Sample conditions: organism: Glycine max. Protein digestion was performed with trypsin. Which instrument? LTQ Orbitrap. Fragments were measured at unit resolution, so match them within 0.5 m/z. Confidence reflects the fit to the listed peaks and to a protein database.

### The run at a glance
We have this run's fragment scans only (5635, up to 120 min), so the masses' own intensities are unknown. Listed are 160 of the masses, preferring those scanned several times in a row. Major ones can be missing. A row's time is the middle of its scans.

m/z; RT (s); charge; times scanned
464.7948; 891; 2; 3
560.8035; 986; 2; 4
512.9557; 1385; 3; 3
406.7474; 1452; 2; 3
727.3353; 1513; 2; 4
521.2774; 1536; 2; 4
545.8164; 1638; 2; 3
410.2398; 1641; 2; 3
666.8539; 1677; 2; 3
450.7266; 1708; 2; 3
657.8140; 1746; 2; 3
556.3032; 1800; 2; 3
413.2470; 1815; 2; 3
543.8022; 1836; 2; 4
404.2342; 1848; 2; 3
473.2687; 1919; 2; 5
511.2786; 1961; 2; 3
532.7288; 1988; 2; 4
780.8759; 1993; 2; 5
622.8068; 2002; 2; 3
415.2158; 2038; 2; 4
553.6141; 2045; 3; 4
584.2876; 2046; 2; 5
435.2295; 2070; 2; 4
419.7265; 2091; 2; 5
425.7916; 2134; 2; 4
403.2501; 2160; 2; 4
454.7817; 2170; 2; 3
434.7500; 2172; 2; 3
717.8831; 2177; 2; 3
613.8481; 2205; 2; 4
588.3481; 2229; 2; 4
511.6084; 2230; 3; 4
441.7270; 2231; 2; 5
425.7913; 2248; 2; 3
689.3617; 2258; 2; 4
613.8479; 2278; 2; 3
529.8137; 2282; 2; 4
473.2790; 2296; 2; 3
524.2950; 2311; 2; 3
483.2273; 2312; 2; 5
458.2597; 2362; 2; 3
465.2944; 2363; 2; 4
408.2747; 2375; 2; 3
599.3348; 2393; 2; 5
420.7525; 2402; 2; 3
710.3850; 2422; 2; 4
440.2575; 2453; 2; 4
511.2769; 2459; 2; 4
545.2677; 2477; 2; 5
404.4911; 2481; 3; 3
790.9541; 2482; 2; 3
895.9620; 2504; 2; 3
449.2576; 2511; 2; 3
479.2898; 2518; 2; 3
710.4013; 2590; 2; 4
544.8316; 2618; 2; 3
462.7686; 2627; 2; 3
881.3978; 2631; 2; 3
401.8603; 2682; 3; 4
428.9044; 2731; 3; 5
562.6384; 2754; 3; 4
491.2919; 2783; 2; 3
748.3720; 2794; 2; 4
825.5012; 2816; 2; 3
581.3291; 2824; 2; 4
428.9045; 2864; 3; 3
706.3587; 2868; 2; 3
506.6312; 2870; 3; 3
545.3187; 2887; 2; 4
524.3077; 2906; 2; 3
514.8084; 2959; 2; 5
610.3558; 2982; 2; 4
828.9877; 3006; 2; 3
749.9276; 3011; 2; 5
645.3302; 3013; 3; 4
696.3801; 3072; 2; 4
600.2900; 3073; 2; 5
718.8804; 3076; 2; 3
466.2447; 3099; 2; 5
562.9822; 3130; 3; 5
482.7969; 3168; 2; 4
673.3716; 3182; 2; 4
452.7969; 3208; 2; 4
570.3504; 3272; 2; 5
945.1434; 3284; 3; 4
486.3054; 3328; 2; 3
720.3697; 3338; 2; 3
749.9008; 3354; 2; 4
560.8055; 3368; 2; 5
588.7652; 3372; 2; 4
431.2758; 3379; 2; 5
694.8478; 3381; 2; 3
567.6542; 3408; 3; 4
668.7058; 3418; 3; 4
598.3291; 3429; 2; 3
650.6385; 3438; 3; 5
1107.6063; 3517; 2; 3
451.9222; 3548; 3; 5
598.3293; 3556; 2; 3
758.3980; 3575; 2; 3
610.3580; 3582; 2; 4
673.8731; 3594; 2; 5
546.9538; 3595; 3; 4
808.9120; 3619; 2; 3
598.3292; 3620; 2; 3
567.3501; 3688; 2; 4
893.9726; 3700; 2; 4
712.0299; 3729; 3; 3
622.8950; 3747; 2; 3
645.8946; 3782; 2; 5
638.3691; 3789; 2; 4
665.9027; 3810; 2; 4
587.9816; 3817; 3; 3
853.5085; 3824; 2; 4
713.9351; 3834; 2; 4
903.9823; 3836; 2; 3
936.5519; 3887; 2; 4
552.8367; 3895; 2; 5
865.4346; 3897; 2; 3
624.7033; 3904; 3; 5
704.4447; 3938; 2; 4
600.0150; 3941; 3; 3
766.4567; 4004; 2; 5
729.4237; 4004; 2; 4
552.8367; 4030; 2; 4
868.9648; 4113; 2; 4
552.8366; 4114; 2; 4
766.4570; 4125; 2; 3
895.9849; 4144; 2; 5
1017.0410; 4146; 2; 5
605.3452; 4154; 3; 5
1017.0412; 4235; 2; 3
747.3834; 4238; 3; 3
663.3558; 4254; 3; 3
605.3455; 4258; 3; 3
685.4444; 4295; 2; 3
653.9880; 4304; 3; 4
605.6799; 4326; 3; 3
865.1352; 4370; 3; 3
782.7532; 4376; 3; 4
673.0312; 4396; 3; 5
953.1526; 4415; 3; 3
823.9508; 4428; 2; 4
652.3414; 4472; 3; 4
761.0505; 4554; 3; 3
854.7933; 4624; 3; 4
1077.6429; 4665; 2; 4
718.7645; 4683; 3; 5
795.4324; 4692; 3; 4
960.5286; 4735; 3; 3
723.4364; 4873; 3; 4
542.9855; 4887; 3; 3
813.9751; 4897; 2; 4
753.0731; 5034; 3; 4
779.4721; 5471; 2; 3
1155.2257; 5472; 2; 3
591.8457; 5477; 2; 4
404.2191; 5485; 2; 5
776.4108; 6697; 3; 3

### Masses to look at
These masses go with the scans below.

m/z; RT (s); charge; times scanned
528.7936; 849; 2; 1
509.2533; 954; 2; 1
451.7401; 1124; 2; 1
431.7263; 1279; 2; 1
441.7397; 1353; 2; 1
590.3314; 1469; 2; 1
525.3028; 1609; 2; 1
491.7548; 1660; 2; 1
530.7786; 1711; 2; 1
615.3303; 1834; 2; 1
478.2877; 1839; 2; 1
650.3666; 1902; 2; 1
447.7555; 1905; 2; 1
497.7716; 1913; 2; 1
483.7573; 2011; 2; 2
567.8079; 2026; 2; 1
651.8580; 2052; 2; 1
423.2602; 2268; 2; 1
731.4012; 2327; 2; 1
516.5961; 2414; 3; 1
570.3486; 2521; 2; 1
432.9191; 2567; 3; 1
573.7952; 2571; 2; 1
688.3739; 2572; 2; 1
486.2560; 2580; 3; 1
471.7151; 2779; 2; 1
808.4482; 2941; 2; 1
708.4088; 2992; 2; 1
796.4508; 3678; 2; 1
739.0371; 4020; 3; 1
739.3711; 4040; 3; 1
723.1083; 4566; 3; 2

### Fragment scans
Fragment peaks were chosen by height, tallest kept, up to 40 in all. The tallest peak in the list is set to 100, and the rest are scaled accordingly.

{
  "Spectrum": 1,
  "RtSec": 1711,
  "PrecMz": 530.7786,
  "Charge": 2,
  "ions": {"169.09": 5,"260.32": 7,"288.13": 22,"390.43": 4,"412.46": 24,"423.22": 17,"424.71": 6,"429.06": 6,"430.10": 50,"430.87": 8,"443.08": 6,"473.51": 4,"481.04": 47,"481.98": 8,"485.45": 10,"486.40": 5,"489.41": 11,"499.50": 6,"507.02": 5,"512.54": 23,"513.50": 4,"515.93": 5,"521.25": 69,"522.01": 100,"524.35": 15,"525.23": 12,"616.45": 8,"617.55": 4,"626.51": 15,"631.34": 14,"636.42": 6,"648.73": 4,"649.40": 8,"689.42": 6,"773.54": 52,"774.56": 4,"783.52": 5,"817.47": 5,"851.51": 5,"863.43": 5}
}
Call: TWM(+15.99)TIPAPK
P(correct): 99%
Fragment ions: 260.32 -> a2, 288.13 -> b2, 412.46 -> y4, 522.01 -> precursor-H2O++, 626.51 -> y6, 631.34 -> b5-H2O, 649.40 -> b5, 773.54 -> y7, 774.56 -> y7 M+1, 817.47 -> b7

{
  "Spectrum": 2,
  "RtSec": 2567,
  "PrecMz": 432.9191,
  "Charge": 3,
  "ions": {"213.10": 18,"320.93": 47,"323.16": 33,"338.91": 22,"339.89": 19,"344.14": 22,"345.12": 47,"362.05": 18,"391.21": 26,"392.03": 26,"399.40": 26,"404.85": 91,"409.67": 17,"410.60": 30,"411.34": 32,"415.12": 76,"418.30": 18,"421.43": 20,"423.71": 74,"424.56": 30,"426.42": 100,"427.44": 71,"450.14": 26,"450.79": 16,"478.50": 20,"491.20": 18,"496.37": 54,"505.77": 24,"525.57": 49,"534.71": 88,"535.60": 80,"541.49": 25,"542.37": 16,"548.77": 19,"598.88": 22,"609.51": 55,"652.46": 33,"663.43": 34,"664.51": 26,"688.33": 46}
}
Call: RLEPLFSHLGK
P(correct): 90%
Fragment ions: 345.12 -> y6++, 399.40 -> b3, 450.14 -> y8++, 491.20 -> b8++, 496.37 -> b4, 541.49 -> y5, 609.51 -> b5

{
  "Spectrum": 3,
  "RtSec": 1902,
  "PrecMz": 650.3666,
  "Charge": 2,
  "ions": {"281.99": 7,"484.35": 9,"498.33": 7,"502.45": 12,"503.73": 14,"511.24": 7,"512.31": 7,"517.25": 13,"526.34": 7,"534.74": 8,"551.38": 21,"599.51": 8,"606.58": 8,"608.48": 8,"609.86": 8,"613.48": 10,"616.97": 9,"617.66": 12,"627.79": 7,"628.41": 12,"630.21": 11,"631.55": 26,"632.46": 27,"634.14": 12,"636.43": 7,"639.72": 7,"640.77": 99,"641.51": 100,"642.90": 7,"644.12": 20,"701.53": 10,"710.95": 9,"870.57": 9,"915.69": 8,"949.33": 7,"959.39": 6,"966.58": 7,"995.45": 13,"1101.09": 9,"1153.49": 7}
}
Call: GEVVTLAQNLQK
P(correct): 90%
Fragment ions: 484.35 -> y4-H2O, 502.45 -> y4, 599.51 -> b6, 641.51 -> precursor-H2O++, 701.53 -> y6, 915.69 -> y8, 1153.49 -> b11

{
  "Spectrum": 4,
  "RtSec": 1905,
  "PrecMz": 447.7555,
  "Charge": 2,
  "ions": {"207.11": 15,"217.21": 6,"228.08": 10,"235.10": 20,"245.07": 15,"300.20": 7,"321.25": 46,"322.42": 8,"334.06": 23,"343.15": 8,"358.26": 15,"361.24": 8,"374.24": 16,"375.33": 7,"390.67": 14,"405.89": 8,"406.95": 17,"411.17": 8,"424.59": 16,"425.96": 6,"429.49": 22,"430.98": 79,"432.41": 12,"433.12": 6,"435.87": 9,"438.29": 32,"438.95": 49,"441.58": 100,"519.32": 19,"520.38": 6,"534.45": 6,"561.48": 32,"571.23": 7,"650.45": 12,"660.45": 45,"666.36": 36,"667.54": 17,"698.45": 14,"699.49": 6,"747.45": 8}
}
Call: SFVLSVSR
P(correct): 85%
Fragment ions: 207.11 -> a2, 217.21 -> b2-H2O, 235.10 -> b2, 245.07 -> y2-NH3, 334.06 -> b3, 343.15 -> y3-H2O, 361.24 -> y3, 438.95 -> precursor-H2O++, 534.45 -> b5, 561.48 -> y5, 660.45 -> y6

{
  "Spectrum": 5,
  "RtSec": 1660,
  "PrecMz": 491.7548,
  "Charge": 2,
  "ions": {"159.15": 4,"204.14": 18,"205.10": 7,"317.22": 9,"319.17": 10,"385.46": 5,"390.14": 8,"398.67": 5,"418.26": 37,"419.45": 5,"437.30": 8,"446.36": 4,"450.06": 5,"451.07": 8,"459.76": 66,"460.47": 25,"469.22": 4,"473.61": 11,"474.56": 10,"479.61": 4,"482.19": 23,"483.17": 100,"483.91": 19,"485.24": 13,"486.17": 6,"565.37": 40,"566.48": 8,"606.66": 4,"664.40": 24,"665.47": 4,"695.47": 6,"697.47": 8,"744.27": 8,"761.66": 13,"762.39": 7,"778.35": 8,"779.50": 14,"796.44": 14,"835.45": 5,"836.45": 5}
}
Call: M(+15.99)GNVFTIGK
P(correct): 99%
Fragment ions: 204.14 -> y2, 205.10 -> b2, 317.22 -> y3, 319.17 -> b3, 418.26 -> y4, 419.45 -> y4 M+1, 483.17 -> precursor-H2O++, 565.37 -> y5, 566.48 -> y5 M+1, 664.40 -> y6, 665.47 -> y6 M+1, 762.39 -> b7-NH3, 778.35 -> y7, 779.50 -> b7, 835.45 -> y8, 836.45 -> b8

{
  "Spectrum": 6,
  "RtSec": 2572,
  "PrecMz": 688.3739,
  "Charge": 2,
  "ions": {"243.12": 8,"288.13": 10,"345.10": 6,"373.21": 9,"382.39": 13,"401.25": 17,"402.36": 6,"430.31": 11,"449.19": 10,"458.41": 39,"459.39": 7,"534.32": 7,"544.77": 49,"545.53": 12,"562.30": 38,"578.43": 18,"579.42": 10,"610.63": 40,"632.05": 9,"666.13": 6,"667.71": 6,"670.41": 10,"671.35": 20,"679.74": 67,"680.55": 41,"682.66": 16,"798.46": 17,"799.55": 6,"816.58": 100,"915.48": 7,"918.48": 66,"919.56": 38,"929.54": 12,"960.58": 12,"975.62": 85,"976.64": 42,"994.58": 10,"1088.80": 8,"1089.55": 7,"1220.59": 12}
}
Call: GVMLGPDQPVILH
P(correct): 99%
Fragment ions: 288.13 -> b3, 373.21 -> a4, 382.39 -> y3, 401.25 -> b4, 402.36 -> b4 M+1, 430.31 -> a5, 458.41 -> b5, 459.39 -> b5 M+1, 544.77 -> y10++, 578.43 -> y5, 610.63 -> y11++, 670.41 -> b7, 679.74 -> precursor-H2O++, 798.46 -> b8, 799.55 -> b8 M+1, 918.48 -> y8, 919.56 -> y8 M+1, 975.62 -> y9, 976.64 -> y9 M+1, 994.58 -> b10, 1088.80 -> y10, 1089.55 -> b11-H2O, 1220.59 -> b12

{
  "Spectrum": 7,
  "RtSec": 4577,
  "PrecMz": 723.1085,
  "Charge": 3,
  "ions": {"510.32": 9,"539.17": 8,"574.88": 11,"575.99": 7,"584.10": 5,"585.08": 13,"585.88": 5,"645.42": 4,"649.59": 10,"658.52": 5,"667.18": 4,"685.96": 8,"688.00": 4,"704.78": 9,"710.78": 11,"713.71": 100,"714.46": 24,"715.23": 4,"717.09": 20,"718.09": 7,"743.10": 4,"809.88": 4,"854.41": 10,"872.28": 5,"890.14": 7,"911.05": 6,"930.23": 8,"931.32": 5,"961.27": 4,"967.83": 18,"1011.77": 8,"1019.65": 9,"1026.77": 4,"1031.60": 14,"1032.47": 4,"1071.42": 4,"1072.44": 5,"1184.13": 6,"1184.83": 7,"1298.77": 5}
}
Call: VLGVNTVPVLVGPVSYLLLSK
P(correct): 60%
Fragment ions: 510.32 -> y9++, 539.17 -> y10++, 574.88 -> b12++, 743.10 -> y14++, 854.41 -> b17++, 911.05 -> b18++, 967.83 -> b19++, 1019.65 -> y9

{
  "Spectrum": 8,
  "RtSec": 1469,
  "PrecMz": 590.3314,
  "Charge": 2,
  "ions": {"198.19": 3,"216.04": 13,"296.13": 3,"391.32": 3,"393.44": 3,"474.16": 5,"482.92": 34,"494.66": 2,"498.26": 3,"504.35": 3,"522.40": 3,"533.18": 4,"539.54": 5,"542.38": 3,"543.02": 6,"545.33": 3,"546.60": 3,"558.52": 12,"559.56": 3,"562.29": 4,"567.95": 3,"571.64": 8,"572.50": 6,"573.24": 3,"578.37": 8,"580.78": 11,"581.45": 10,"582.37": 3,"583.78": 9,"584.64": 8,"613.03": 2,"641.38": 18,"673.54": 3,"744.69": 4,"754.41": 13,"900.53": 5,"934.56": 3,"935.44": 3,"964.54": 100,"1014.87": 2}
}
Call: SKPIIFTMSR
P(correct): 80%
Other possibilities: SKPIIFTM(+15.99)AR (5%)
Fragment ions (top candidate): 198.19 -> b2-H2O, 216.04 -> b2, 296.13 -> b3-NH3, 482.92 -> y8++, 522.40 -> b5-NH3, 581.45 -> precursor-H2O++, 641.38 -> y5, 754.41 -> y6, 900.53 -> b8-H2O, 964.54 -> y8

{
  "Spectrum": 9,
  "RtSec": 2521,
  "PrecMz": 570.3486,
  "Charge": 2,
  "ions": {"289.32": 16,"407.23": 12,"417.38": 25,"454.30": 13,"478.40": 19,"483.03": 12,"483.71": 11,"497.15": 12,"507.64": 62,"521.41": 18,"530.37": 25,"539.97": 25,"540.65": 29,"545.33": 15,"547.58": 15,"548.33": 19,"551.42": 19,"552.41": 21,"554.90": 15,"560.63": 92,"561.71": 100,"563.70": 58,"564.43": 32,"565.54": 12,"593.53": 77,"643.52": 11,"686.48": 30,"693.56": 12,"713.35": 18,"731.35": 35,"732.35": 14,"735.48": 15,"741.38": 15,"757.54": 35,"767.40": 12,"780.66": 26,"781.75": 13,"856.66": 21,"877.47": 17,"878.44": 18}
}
Call: IAVVNLLQNR
P(correct): 99%
Fragment ions: 289.32 -> y2, 417.38 -> y3, 478.40 -> y8++, 530.37 -> y4, 561.71 -> precursor-H2O++, 593.53 -> b6-NH3, 643.52 -> y5, 757.54 -> y6, 856.66 -> y7

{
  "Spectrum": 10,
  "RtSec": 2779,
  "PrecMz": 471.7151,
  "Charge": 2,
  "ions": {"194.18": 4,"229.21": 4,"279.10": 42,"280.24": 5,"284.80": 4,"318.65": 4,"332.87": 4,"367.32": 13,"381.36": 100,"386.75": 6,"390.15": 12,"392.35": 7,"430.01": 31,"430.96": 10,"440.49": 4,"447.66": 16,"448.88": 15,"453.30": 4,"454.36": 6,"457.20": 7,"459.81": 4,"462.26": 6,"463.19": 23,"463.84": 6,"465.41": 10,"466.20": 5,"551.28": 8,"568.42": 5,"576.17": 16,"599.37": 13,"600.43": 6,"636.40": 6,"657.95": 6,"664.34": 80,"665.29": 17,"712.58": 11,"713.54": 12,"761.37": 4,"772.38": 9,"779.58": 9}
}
Call: YDLGTDMK
P(correct): 75%
Fragment ions: 279.10 -> b2, 332.87 -> y6++, 381.36 -> y7-H2O++, 390.15 -> y7++, 551.28 -> y5, 664.34 -> y6, 761.37 -> y7-H2O

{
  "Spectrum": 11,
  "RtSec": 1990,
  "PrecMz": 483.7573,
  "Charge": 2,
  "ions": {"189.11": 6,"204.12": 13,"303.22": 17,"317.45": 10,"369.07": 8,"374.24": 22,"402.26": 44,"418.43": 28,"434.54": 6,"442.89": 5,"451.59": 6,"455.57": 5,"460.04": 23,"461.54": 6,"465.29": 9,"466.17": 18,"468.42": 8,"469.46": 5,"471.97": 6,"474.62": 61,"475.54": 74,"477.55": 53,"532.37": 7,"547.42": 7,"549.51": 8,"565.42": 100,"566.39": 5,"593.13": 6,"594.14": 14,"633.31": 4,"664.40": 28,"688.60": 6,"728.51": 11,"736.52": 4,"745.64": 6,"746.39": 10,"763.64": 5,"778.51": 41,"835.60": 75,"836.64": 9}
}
Relative to scan 5, this peptide measures about 16.00 Da lighter. Shared peaks include that scan's y2, y3, y4, y5, y6, y7 and y8. Moved by the same mass: that scan's b2 to 189.11, b3 to 303.22, b7 to 763.64.
Call: MGNVFTIGK
P(correct): 99%
Fragment ions: 189.11 -> b2, 204.12 -> y2, 303.22 -> b3, 317.45 -> y3, 374.24 -> a4, 402.26 -> b4, 418.43 -> y4, 474.62 -> precursor-H2O++, 532.37 -> b5-NH3, 547.42 -> y5-H2O, 549.51 -> b5, 565.42 -> y5, 566.39 -> y5 M+1, 633.31 -> b6-NH3, 664.40 -> y6, 745.64 -> b7-H2O, 746.39 -> b7-NH3, 763.64 -> b7, 778.51 -> y7, 835.60 -> y8, 836.64 -> y8 M+1

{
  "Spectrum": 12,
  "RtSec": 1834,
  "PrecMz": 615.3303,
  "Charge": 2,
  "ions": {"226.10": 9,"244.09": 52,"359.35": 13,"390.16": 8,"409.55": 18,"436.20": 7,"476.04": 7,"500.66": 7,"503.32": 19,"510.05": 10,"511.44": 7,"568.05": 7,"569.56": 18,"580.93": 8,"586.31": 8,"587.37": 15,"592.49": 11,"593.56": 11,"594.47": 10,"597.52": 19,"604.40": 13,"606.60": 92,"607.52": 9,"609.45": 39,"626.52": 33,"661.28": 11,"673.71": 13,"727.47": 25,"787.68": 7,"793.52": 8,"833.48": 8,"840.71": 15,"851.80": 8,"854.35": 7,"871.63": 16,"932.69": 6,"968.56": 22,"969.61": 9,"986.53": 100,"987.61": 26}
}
Call: FNQLTGPIDPK
P(correct): 99%
Fragment ions: 226.10 -> y2-H2O, 244.09 -> y2, 359.35 -> y3, 390.16 -> b3, 476.04 -> y9-H2O++, 503.32 -> b4, 569.56 -> y5, 586.31 -> b5-H2O, 587.37 -> b5-NH3, 604.40 -> b5, 606.60 -> precursor-H2O++, 609.45 -> y6-NH3, 626.52 -> y6, 661.28 -> b6, 727.47 -> y7, 840.71 -> y8, 854.35 -> b8-NH3, 871.63 -> b8, 968.56 -> y9 or b9-H2O, 986.53 -> b9, 987.61 -> b9 M+1

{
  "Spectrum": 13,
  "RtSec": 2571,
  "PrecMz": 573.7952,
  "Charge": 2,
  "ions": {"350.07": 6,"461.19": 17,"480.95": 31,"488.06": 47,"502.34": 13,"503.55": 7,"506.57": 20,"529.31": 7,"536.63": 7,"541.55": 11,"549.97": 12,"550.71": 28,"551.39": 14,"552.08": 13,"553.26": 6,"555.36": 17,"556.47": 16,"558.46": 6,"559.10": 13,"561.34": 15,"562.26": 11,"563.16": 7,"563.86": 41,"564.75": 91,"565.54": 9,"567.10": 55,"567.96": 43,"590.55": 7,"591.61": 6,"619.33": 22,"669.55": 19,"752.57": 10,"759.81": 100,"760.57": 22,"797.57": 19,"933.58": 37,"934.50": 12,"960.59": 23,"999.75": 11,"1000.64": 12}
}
Call: DAYQYFVLK
P(correct): 99%
Fragment ions: 480.95 -> y7++, 506.57 -> y4, 564.75 -> precursor-H2O++, 669.55 -> y5, 797.57 -> y6, 960.59 -> y7, 1000.64 -> b8

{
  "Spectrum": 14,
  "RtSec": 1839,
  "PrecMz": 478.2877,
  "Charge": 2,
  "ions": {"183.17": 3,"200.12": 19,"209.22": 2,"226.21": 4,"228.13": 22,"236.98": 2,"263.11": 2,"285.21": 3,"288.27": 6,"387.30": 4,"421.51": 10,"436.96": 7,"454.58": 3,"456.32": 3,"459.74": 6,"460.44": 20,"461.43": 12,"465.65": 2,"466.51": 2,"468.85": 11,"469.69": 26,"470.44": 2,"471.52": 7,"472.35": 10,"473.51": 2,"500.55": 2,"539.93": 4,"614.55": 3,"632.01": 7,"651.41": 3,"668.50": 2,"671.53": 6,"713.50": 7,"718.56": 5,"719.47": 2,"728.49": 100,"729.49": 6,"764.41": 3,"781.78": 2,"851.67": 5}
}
Call: NLGGNLVIR
P(correct): 99%
Fragment ions: 200.12 -> a2, 228.13 -> b2, 285.21 -> b3, 288.27 -> y2, 387.30 -> y3, 421.51 -> y8++, 456.32 -> b5, 614.55 -> y5, 651.41 -> b7-NH3, 668.50 -> b7, 671.53 -> y6, 728.49 -> y7, 729.49 -> y7 M+1, 764.41 -> b8-NH3

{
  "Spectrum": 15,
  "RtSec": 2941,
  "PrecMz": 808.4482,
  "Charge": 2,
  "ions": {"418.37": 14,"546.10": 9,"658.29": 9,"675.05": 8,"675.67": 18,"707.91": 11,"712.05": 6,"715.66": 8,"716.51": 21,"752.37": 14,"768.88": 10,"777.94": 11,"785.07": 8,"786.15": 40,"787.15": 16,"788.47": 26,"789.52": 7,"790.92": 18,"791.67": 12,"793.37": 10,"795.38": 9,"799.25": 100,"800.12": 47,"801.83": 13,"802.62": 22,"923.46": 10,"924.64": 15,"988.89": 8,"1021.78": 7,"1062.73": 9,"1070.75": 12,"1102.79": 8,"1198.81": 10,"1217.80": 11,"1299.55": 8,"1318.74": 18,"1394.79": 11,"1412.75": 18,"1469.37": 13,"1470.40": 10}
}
Call: IALTDNSIIEQTLGK
P(correct): 99%
Fragment ions: 418.37 -> y4, 658.29 -> y6-NH3, 675.67 -> y6, 715.66 -> b7, 716.51 -> y13++, 752.37 -> y14++, 788.47 -> y7, 789.52 -> y7 M+1, 799.25 -> precursor-H2O++, 924.64 -> b9-NH3, 988.89 -> y9, 1070.75 -> b10, 1102.79 -> y10, 1198.81 -> b11, 1217.80 -> y11, 1299.55 -> b12, 1318.74 -> y12, 1394.79 -> b13-H2O, 1412.75 -> b13

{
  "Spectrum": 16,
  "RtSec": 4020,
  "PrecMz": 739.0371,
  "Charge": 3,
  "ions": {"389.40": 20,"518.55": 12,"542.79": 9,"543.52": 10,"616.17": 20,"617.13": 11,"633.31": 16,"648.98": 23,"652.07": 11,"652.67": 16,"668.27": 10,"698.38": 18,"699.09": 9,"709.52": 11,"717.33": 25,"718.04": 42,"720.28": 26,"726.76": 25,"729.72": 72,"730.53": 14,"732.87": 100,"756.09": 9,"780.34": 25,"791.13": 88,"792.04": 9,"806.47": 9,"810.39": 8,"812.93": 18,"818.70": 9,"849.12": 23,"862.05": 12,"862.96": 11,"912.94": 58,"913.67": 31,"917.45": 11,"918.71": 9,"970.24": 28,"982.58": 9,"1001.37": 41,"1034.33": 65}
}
Call: RRGPIETYLFAMFDENQK
P(correct): 99%
Fragment ions: 389.40 -> y3, 518.55 -> y4, 633.31 -> y5, 709.52 -> b6, 780.34 -> y6, 818.70 -> y13++, 982.58 -> y8

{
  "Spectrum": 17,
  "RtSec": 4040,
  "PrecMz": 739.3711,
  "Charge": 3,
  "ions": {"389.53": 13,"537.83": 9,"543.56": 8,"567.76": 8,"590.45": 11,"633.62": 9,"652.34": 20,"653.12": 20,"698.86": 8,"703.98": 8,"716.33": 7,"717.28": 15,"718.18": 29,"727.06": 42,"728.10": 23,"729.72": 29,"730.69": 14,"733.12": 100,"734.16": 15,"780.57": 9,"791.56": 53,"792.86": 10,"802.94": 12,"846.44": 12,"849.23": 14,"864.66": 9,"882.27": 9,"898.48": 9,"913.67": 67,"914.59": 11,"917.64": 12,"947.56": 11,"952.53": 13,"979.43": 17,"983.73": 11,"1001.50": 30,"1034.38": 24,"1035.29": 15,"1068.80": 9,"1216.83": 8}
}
Call: RRGPIETYLFAMFDENQK with an M+1 precursor
P(correct): 70%
Fragment ions: 543.56 -> b9++, 653.12 -> b11++, 718.18 -> b12++, 733.12 -> precursor-H2O+++, 780.57 -> y6, 791.56 -> b13++, 849.23 -> b14++, 913.67 -> b15++

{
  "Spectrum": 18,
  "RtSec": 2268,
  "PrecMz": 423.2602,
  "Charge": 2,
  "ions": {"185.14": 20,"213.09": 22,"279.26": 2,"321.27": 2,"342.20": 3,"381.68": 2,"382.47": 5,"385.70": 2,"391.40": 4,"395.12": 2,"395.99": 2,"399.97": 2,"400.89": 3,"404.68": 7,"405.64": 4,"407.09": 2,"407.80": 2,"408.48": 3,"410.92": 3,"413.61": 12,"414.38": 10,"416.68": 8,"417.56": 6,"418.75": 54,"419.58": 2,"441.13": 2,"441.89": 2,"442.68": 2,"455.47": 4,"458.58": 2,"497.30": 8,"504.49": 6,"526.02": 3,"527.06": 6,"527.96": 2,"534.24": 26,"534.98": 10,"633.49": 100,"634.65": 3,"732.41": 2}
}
Call: LVEIPFK
P(correct): 90%
Fragment ions: 185.14 -> a2, 213.09 -> b2, 342.20 -> b3, 391.40 -> y3, 455.47 -> b4, 504.49 -> y4, 633.49 -> y5, 634.65 -> y5 M+1, 732.41 -> y6

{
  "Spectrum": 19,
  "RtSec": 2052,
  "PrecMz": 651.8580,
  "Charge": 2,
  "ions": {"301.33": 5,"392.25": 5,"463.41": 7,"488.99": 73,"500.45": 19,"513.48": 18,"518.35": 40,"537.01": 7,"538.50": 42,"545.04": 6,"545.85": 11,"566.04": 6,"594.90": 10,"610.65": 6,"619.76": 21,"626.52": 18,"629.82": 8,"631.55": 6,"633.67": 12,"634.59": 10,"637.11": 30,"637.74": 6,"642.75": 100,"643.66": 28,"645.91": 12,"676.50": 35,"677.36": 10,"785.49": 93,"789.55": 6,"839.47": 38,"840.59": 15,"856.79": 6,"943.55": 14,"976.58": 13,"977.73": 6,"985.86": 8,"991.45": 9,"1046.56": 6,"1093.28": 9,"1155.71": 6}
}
Call: VLM(+15.99)SAPLSAELR
P(correct): 90%
Fragment ions: 463.41 -> y9-H2O++, 500.45 -> b5-H2O, 518.35 -> b5, 537.01 -> y10-H2O++, 545.85 -> y10++, 642.75 -> precursor-H2O++, 785.49 -> y7, 839.47 -> y8-NH3, 840.59 -> y8-NH3 M+1, 943.55 -> y9

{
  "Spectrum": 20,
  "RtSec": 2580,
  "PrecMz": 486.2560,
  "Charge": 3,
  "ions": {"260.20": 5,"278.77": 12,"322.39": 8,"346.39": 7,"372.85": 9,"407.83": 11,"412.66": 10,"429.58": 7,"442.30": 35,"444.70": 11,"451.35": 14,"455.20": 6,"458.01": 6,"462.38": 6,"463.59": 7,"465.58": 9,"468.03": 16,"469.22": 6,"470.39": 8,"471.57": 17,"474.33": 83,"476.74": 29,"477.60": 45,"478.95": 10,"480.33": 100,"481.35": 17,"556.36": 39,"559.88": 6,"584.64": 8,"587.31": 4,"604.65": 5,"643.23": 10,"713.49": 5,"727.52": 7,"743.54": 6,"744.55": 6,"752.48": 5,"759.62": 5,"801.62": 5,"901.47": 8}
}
Call: HIDFSLTSPLGGGR
P(correct): 70%
Fragment ions: 278.77 -> y6++, 322.39 -> y7++, 346.39 -> y4, 372.85 -> y8++, 407.83 -> b7++, 429.58 -> y9++, 442.30 -> b8-H2O++ or y5-NH3, 451.35 -> b8++, 480.33 -> precursor-H2O+++, 556.36 -> y6, 584.64 -> b11++, 643.23 -> y7, 713.49 -> b6, 744.55 -> y8, 901.47 -> b8

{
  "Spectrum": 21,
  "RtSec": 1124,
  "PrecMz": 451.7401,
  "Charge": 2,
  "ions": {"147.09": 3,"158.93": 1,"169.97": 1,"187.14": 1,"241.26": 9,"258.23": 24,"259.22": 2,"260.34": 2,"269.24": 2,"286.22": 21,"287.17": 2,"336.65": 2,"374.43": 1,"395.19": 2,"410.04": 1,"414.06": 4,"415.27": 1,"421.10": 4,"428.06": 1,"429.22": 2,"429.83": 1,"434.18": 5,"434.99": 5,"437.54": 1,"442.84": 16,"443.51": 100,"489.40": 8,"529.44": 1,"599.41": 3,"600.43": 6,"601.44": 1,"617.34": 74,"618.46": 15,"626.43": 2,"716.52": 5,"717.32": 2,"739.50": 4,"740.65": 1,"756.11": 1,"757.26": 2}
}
Call: WVQDNIK
P(correct): 99%
Fragment ions: 147.09 -> y1, 258.23 -> a2, 286.22 -> b2, 442.84 -> precursor-H2O++, 489.40 -> y4, 599.41 -> y5-H2O, 600.43 -> y5-NH3, 601.44 -> y5-NH3 M+1, 617.34 -> y5, 618.46 -> y5 M+1, 716.52 -> y6, 739.50 -> b6-NH3, 740.65 -> b6-NH3 M+1

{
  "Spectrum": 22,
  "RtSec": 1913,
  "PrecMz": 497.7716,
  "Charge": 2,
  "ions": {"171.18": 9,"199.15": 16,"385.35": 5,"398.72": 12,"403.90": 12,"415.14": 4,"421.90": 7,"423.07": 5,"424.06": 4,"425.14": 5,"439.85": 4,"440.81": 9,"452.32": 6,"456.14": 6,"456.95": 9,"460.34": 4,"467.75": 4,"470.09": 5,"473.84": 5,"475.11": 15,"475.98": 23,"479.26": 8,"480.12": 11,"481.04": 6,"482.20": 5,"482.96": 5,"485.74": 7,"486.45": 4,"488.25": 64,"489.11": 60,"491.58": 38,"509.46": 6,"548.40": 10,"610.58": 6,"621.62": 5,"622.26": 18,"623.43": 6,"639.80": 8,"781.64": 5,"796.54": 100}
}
Call: VVWTFSQK
P(correct): 85%
Fragment ions: 171.18 -> a2, 199.15 -> b2, 385.35 -> b3, 398.72 -> y6++, 486.45 -> b4, 509.46 -> y4, 610.58 -> y5, 796.54 -> y6

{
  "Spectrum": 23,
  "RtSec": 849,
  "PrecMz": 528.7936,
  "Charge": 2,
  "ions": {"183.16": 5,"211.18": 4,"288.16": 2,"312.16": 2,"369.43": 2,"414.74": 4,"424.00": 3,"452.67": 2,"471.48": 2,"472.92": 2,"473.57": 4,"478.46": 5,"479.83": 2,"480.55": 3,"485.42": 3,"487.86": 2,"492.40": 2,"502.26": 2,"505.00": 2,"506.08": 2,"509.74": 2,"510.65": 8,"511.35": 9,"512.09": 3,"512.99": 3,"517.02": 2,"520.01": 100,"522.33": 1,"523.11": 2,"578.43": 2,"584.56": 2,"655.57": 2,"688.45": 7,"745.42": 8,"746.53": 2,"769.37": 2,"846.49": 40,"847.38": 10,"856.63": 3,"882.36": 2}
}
Call: PLTGSQGQIR
P(correct): 99%
Fragment ions: 183.16 -> a2, 211.18 -> b2, 288.16 -> y2, 414.74 -> y8-H2O++, 424.00 -> y8++, 480.55 -> y9++, 520.01 -> precursor-H2O++, 688.45 -> y6, 745.42 -> y7, 746.53 -> y7 M+1, 769.37 -> b8, 846.49 -> y8, 847.38 -> y8 M+1

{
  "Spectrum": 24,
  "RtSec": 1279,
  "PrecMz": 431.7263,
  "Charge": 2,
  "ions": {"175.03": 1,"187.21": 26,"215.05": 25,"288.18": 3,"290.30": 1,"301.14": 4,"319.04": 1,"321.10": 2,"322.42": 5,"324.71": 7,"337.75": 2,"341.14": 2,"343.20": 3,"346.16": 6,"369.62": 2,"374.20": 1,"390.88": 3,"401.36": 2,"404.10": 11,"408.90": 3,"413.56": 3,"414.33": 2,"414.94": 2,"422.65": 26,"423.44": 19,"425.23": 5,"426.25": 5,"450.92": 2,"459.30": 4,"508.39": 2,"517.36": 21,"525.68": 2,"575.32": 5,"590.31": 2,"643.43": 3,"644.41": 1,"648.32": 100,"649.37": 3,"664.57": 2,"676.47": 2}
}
Call: TLMLNDR
P(correct): 98%
Fragment ions: 187.21 -> a2, 215.05 -> b2, 324.71 -> y5++, 346.16 -> b3, 404.10 -> y3, 422.65 -> precursor-H2O++, 459.30 -> b4, 517.36 -> y4, 648.32 -> y5, 649.37 -> y5 M+1

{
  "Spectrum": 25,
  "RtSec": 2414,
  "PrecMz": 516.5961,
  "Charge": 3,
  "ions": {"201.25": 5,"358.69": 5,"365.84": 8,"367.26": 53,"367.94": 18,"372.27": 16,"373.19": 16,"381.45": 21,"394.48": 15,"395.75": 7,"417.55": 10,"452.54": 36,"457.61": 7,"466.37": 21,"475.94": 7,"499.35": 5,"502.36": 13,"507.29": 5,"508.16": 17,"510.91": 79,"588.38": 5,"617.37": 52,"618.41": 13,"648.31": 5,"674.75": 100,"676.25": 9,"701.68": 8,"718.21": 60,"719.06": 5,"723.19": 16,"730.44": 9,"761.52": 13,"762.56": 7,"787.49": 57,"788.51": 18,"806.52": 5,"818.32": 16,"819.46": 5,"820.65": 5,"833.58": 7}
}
Call: LSFHYIGLDEPEK
P(correct): 99%
Fragment ions: 201.25 -> b2, 365.84 -> y6++, 372.27 -> b6-H2O++, 373.19 -> y3, 381.45 -> b6++, 394.48 -> y7++, 466.37 -> b8++, 502.36 -> y4, 510.91 -> precursor-H2O+++, 588.38 -> b10++, 617.37 -> y5, 618.41 -> y5 M+1, 648.31 -> b5, 674.75 -> y11++, 701.68 -> b12++, 718.21 -> y12++, 730.44 -> y6, 761.52 -> b6, 762.56 -> b6 M+1, 787.49 -> y7, 788.51 -> y7 M+1

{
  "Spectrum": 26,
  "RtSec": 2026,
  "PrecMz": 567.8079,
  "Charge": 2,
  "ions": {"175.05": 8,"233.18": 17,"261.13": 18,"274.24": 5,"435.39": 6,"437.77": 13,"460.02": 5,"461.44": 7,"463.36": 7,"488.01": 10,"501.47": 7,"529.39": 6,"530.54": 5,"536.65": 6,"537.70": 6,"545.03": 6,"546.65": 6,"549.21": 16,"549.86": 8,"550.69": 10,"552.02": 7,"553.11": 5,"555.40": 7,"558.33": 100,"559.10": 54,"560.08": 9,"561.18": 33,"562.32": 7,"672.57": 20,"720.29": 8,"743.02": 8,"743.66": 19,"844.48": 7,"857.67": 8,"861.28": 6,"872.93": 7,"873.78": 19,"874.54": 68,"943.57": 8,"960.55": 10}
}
Call: FIMANGNLVR
P(correct): 99%
Fragment ions: 175.05 -> y1, 233.18 -> a2, 261.13 -> b2, 274.24 -> y2, 435.39 -> a4, 437.77 -> y8++, 463.36 -> b4, 501.47 -> y4, 558.33 -> y5, 672.57 -> y6, 743.66 -> y7, 844.48 -> b8-NH3, 861.28 -> b8, 874.54 -> y8, 943.57 -> b9-NH3, 960.55 -> b9

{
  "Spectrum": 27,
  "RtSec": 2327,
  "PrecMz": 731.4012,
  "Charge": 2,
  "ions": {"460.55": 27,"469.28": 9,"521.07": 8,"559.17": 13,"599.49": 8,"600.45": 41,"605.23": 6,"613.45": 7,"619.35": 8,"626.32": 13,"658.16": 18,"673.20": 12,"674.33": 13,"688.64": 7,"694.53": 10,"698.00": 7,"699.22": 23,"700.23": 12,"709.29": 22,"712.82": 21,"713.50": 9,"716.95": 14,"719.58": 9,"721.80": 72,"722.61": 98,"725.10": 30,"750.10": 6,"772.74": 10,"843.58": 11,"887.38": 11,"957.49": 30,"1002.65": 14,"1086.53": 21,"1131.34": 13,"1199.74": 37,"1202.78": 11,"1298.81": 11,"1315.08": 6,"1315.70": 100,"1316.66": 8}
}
Call: YVIENANVVEAIK
P(correct): 99%
Fragment ions: 460.55 -> y4, 559.17 -> y5, 600.45 -> y11++, 619.35 -> b5, 722.61 -> precursor-H2O++, 772.74 -> y7, 843.58 -> y8, 957.49 -> y9, 1002.65 -> b9, 1086.53 -> y10, 1199.74 -> y11, 1202.78 -> b11, 1298.81 -> y12, 1315.70 -> b12, 1316.66 -> b12 M+1

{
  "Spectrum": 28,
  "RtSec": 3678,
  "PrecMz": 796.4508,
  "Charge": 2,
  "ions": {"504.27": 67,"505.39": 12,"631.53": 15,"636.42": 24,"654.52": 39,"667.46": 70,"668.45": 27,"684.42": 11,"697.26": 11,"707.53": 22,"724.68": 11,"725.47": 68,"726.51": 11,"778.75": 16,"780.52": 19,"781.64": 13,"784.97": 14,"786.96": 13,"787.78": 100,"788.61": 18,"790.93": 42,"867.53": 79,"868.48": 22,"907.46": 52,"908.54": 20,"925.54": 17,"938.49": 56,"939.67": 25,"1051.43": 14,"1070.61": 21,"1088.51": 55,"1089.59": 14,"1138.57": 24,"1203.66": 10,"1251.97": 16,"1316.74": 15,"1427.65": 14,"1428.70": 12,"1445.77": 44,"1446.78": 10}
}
Call: AGIVISLASIYDLEK
P(correct): 99%
Fragment ions: 504.27 -> y4, 505.39 -> y4 M+1, 636.42 -> b7-H2O, 654.52 -> b7, 667.46 -> y5, 668.45 -> y5 M+1, 707.53 -> b8-H2O, 725.47 -> b8, 726.51 -> b8 M+1, 780.52 -> y6, 787.78 -> precursor-H2O++, 867.53 -> y7, 868.48 -> y7 M+1, 925.54 -> b10, 938.49 -> y8, 939.67 -> y8 M+1, 1051.43 -> y9, 1070.61 -> b11-H2O, 1088.51 -> b11, 1089.59 -> b11 M+1, 1138.57 -> y10, 1203.66 -> b12, 1316.74 -> b13, 1445.77 -> b14

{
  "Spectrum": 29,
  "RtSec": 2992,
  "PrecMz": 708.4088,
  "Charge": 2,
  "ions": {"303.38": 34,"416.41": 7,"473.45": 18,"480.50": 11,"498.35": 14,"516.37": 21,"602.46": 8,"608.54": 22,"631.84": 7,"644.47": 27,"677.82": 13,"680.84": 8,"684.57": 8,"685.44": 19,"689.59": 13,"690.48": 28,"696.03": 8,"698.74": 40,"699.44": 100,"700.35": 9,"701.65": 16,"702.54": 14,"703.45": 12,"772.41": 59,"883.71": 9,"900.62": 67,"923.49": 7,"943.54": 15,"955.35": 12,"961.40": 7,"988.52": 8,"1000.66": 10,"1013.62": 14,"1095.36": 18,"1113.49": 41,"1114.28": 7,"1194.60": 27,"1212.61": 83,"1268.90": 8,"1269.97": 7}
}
Call: SLTTLQGLEGIVGK
P(correct): 99%
Fragment ions: 303.38 -> y3, 416.41 -> y4, 473.45 -> y5, 498.35 -> b5-H2O, 516.37 -> b5, 602.46 -> y6, 608.54 -> y12++, 644.47 -> b6, 684.57 -> b7-NH3, 699.44 -> precursor-H2O++, 701.65 -> b7, 772.41 -> y8, 900.62 -> y9, 943.54 -> b9, 1000.66 -> b10, 1013.62 -> y10, 1113.49 -> b11, 1194.60 -> b12-H2O, 1212.61 -> b12

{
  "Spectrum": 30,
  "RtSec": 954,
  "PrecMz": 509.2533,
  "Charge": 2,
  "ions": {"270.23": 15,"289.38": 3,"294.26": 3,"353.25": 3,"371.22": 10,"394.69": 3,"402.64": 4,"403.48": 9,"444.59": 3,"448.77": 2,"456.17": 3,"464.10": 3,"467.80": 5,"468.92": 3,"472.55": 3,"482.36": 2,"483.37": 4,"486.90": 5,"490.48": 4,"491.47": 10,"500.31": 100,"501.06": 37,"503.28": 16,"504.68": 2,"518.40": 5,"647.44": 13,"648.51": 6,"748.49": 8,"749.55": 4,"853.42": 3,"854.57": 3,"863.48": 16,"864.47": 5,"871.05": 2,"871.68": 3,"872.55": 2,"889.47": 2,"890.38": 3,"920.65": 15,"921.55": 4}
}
Call: PGDTFPNAAK
P(correct): 99%
Fragment ions: 270.23 -> b3, 289.38 -> y3, 353.25 -> b4-H2O, 371.22 -> b4, 403.48 -> y4, 482.36 -> y5-H2O, 483.37 -> y5-NH3, 518.40 -> b5, 647.44 -> y6, 648.51 -> y6 M+1, 748.49 -> y7, 749.55 -> y7 M+1, 853.42 -> b9-H2O, 854.57 -> b9-NH3, 863.48 -> y8, 864.47 -> y8 M+1, 871.68 -> b9, 920.65 -> y9, 921.55 -> y9 M+1

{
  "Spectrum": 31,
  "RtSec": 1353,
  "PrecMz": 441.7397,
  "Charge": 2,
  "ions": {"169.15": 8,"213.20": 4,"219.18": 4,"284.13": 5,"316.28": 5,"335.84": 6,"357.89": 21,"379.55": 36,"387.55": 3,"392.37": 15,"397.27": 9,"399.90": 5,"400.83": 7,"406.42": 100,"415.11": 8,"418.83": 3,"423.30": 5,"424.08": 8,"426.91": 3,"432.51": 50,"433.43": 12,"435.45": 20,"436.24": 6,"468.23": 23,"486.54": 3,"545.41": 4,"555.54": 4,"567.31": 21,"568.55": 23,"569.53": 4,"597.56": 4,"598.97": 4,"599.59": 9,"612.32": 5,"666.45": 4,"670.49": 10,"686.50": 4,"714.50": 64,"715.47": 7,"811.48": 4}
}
Call: APFVASYK
P(correct): 99%
Fragment ions: 169.15 -> b2, 316.28 -> b3, 357.89 -> y6++, 397.27 -> y3, 406.42 -> y7++, 415.11 -> b4, 432.51 -> precursor-H2O++, 468.23 -> y4, 545.41 -> a6, 567.31 -> y5, 714.50 -> y6, 715.47 -> y6 M+1, 811.48 -> y7

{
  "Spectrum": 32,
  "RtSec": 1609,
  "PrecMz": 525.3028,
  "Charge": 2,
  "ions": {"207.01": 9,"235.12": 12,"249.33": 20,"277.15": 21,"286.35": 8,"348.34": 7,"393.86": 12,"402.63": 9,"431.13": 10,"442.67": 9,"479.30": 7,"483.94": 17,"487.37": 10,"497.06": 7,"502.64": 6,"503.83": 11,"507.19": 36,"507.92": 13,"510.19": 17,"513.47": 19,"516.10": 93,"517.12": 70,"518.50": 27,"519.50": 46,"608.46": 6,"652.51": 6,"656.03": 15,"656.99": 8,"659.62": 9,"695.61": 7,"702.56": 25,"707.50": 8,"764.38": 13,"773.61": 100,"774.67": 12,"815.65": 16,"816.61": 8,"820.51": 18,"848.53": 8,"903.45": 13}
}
Call: IYAGITNAVK
P(correct): 95%
Fragment ions: 249.33 -> a2, 277.15 -> b2, 348.34 -> b3, 431.13 -> y4, 516.10 -> precursor-H2O++, 518.50 -> b5, 702.56 -> y7, 773.61 -> y8, 774.67 -> y8 M+1, 903.45 -> b9

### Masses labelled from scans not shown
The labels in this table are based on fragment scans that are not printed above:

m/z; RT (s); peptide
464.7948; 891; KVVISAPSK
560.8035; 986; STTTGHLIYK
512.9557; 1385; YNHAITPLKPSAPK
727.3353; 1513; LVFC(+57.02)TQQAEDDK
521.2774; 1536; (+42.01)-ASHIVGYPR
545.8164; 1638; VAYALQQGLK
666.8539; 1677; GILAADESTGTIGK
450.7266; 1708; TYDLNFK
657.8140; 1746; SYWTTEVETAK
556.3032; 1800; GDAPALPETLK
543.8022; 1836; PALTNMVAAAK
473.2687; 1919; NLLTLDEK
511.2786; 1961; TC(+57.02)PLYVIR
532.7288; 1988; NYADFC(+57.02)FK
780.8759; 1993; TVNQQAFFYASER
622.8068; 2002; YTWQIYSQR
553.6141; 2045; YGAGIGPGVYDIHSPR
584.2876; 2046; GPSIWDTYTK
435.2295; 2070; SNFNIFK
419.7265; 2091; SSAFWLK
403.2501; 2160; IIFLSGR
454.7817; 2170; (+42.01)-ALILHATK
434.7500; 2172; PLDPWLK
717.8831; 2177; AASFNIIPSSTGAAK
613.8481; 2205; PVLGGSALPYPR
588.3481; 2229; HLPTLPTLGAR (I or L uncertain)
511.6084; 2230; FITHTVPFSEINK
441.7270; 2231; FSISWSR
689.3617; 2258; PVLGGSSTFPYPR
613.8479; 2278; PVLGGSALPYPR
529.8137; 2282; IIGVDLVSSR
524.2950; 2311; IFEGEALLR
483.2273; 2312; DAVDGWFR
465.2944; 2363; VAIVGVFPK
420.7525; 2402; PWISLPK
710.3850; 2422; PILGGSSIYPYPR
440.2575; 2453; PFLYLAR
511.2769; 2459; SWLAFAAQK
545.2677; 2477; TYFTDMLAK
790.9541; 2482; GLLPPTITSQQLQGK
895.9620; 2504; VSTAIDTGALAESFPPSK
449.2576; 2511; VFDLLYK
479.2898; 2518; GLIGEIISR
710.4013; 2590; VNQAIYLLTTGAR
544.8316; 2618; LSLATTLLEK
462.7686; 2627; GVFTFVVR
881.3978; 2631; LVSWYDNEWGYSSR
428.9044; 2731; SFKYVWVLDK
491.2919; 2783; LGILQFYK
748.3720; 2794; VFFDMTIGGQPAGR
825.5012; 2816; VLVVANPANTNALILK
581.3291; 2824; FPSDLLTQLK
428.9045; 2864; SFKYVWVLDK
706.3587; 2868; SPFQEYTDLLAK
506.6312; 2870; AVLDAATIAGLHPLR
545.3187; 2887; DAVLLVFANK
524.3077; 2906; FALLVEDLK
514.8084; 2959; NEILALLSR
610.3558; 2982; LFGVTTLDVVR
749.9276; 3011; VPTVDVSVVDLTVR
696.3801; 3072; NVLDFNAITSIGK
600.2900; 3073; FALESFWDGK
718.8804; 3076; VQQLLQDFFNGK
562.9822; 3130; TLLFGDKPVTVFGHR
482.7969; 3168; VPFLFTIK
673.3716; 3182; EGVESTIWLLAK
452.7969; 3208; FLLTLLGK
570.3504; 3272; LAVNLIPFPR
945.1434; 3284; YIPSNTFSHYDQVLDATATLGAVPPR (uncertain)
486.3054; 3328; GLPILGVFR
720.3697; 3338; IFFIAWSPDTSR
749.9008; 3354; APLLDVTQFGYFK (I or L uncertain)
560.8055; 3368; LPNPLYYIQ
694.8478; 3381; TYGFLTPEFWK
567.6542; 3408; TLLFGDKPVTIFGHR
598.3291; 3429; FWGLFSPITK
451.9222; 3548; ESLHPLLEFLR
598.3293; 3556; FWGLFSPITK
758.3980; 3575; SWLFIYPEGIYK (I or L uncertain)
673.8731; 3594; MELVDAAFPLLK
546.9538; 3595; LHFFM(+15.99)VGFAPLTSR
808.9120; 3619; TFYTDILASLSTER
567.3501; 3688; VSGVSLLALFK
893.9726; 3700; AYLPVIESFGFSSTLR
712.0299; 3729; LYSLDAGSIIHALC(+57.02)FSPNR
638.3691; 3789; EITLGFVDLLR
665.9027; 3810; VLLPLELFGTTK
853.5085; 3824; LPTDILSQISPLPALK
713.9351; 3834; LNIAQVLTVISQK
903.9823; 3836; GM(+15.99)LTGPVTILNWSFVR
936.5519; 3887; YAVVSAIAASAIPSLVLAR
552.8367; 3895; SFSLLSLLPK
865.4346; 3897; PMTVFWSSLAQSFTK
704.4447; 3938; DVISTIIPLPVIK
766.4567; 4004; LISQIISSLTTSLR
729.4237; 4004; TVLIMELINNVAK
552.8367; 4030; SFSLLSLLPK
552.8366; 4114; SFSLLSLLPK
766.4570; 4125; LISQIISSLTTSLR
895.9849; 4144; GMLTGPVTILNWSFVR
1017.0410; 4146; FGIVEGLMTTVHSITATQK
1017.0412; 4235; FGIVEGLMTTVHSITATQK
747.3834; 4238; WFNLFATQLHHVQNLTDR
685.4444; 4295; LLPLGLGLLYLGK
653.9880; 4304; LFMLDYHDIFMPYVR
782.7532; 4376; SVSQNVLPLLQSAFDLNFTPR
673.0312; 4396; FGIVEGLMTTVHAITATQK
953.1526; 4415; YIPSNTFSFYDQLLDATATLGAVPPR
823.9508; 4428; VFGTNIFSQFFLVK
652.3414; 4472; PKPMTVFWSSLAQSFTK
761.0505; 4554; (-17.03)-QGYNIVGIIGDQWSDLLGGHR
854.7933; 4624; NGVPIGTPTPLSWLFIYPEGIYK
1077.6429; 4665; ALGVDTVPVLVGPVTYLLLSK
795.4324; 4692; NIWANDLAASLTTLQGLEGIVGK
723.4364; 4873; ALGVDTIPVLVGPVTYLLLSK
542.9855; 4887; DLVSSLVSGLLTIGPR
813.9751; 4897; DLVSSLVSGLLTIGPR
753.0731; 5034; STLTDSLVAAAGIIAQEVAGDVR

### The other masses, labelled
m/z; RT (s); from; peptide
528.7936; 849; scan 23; PLTGSQGQIR
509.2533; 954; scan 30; PGDTFPNAAK
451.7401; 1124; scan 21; WVQDNIK
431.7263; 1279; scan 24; TLMLNDR
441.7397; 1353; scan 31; APFVASYK
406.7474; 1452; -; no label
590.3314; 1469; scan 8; SKPIIFTMSR (uncertain)
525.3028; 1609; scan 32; IYAGITNAVK
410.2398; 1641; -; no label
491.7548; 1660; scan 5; M(+15.99)GNVFTIGK
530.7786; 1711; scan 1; TWM(+15.99)TIPAPK
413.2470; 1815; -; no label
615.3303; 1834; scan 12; FNQLTGPIDPK
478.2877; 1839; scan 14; NLGGNLVIR
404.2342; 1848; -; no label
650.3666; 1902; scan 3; GEVVTLAQNLQK
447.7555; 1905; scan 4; SFVLSVSR
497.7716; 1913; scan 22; VVWTFSQK
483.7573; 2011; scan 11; MGNVFTIGK
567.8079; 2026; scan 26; FIMANGNLVR
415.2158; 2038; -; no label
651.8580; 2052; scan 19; VLM(+15.99)SAPLSAELR
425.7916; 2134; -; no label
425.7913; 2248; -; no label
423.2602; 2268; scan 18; LVEIPFK
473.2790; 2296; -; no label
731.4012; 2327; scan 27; YVIENANVVEAIK
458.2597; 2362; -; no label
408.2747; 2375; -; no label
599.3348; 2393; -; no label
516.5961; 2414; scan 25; LSFHYIGLDEPEK
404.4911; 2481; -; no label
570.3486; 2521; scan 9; IAVVNLLQNR
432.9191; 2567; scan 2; RLEPLFSHLGK
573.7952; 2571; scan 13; DAYQYFVLK
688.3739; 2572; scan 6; GVMLGPDQPVILH
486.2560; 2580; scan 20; HIDFSLTSPLGGGR (uncertain)
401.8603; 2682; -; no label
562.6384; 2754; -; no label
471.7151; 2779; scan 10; YDLGTDMK (uncertain)
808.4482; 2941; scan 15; IALTDNSIIEQTLGK
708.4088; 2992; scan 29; SLTTLQGLEGIVGK
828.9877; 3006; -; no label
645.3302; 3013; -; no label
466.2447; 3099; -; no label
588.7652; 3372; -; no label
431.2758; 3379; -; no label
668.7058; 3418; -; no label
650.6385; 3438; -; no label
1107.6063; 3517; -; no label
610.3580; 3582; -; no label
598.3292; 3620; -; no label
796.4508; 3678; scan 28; AGIVISLASIYDLEK
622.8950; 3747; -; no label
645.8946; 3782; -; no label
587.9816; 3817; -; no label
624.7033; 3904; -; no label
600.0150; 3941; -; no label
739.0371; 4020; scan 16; RRGPIETYLFAMFDENQK
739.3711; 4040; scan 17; RRGPIETYLFAMFDENQK with an M+1 precursor (uncertain)
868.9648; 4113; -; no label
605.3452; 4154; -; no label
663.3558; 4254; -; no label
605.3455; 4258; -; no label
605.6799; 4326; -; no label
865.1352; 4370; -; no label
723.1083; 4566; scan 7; VLGVNTVPVLVGPVSYLLLSK (uncertain)
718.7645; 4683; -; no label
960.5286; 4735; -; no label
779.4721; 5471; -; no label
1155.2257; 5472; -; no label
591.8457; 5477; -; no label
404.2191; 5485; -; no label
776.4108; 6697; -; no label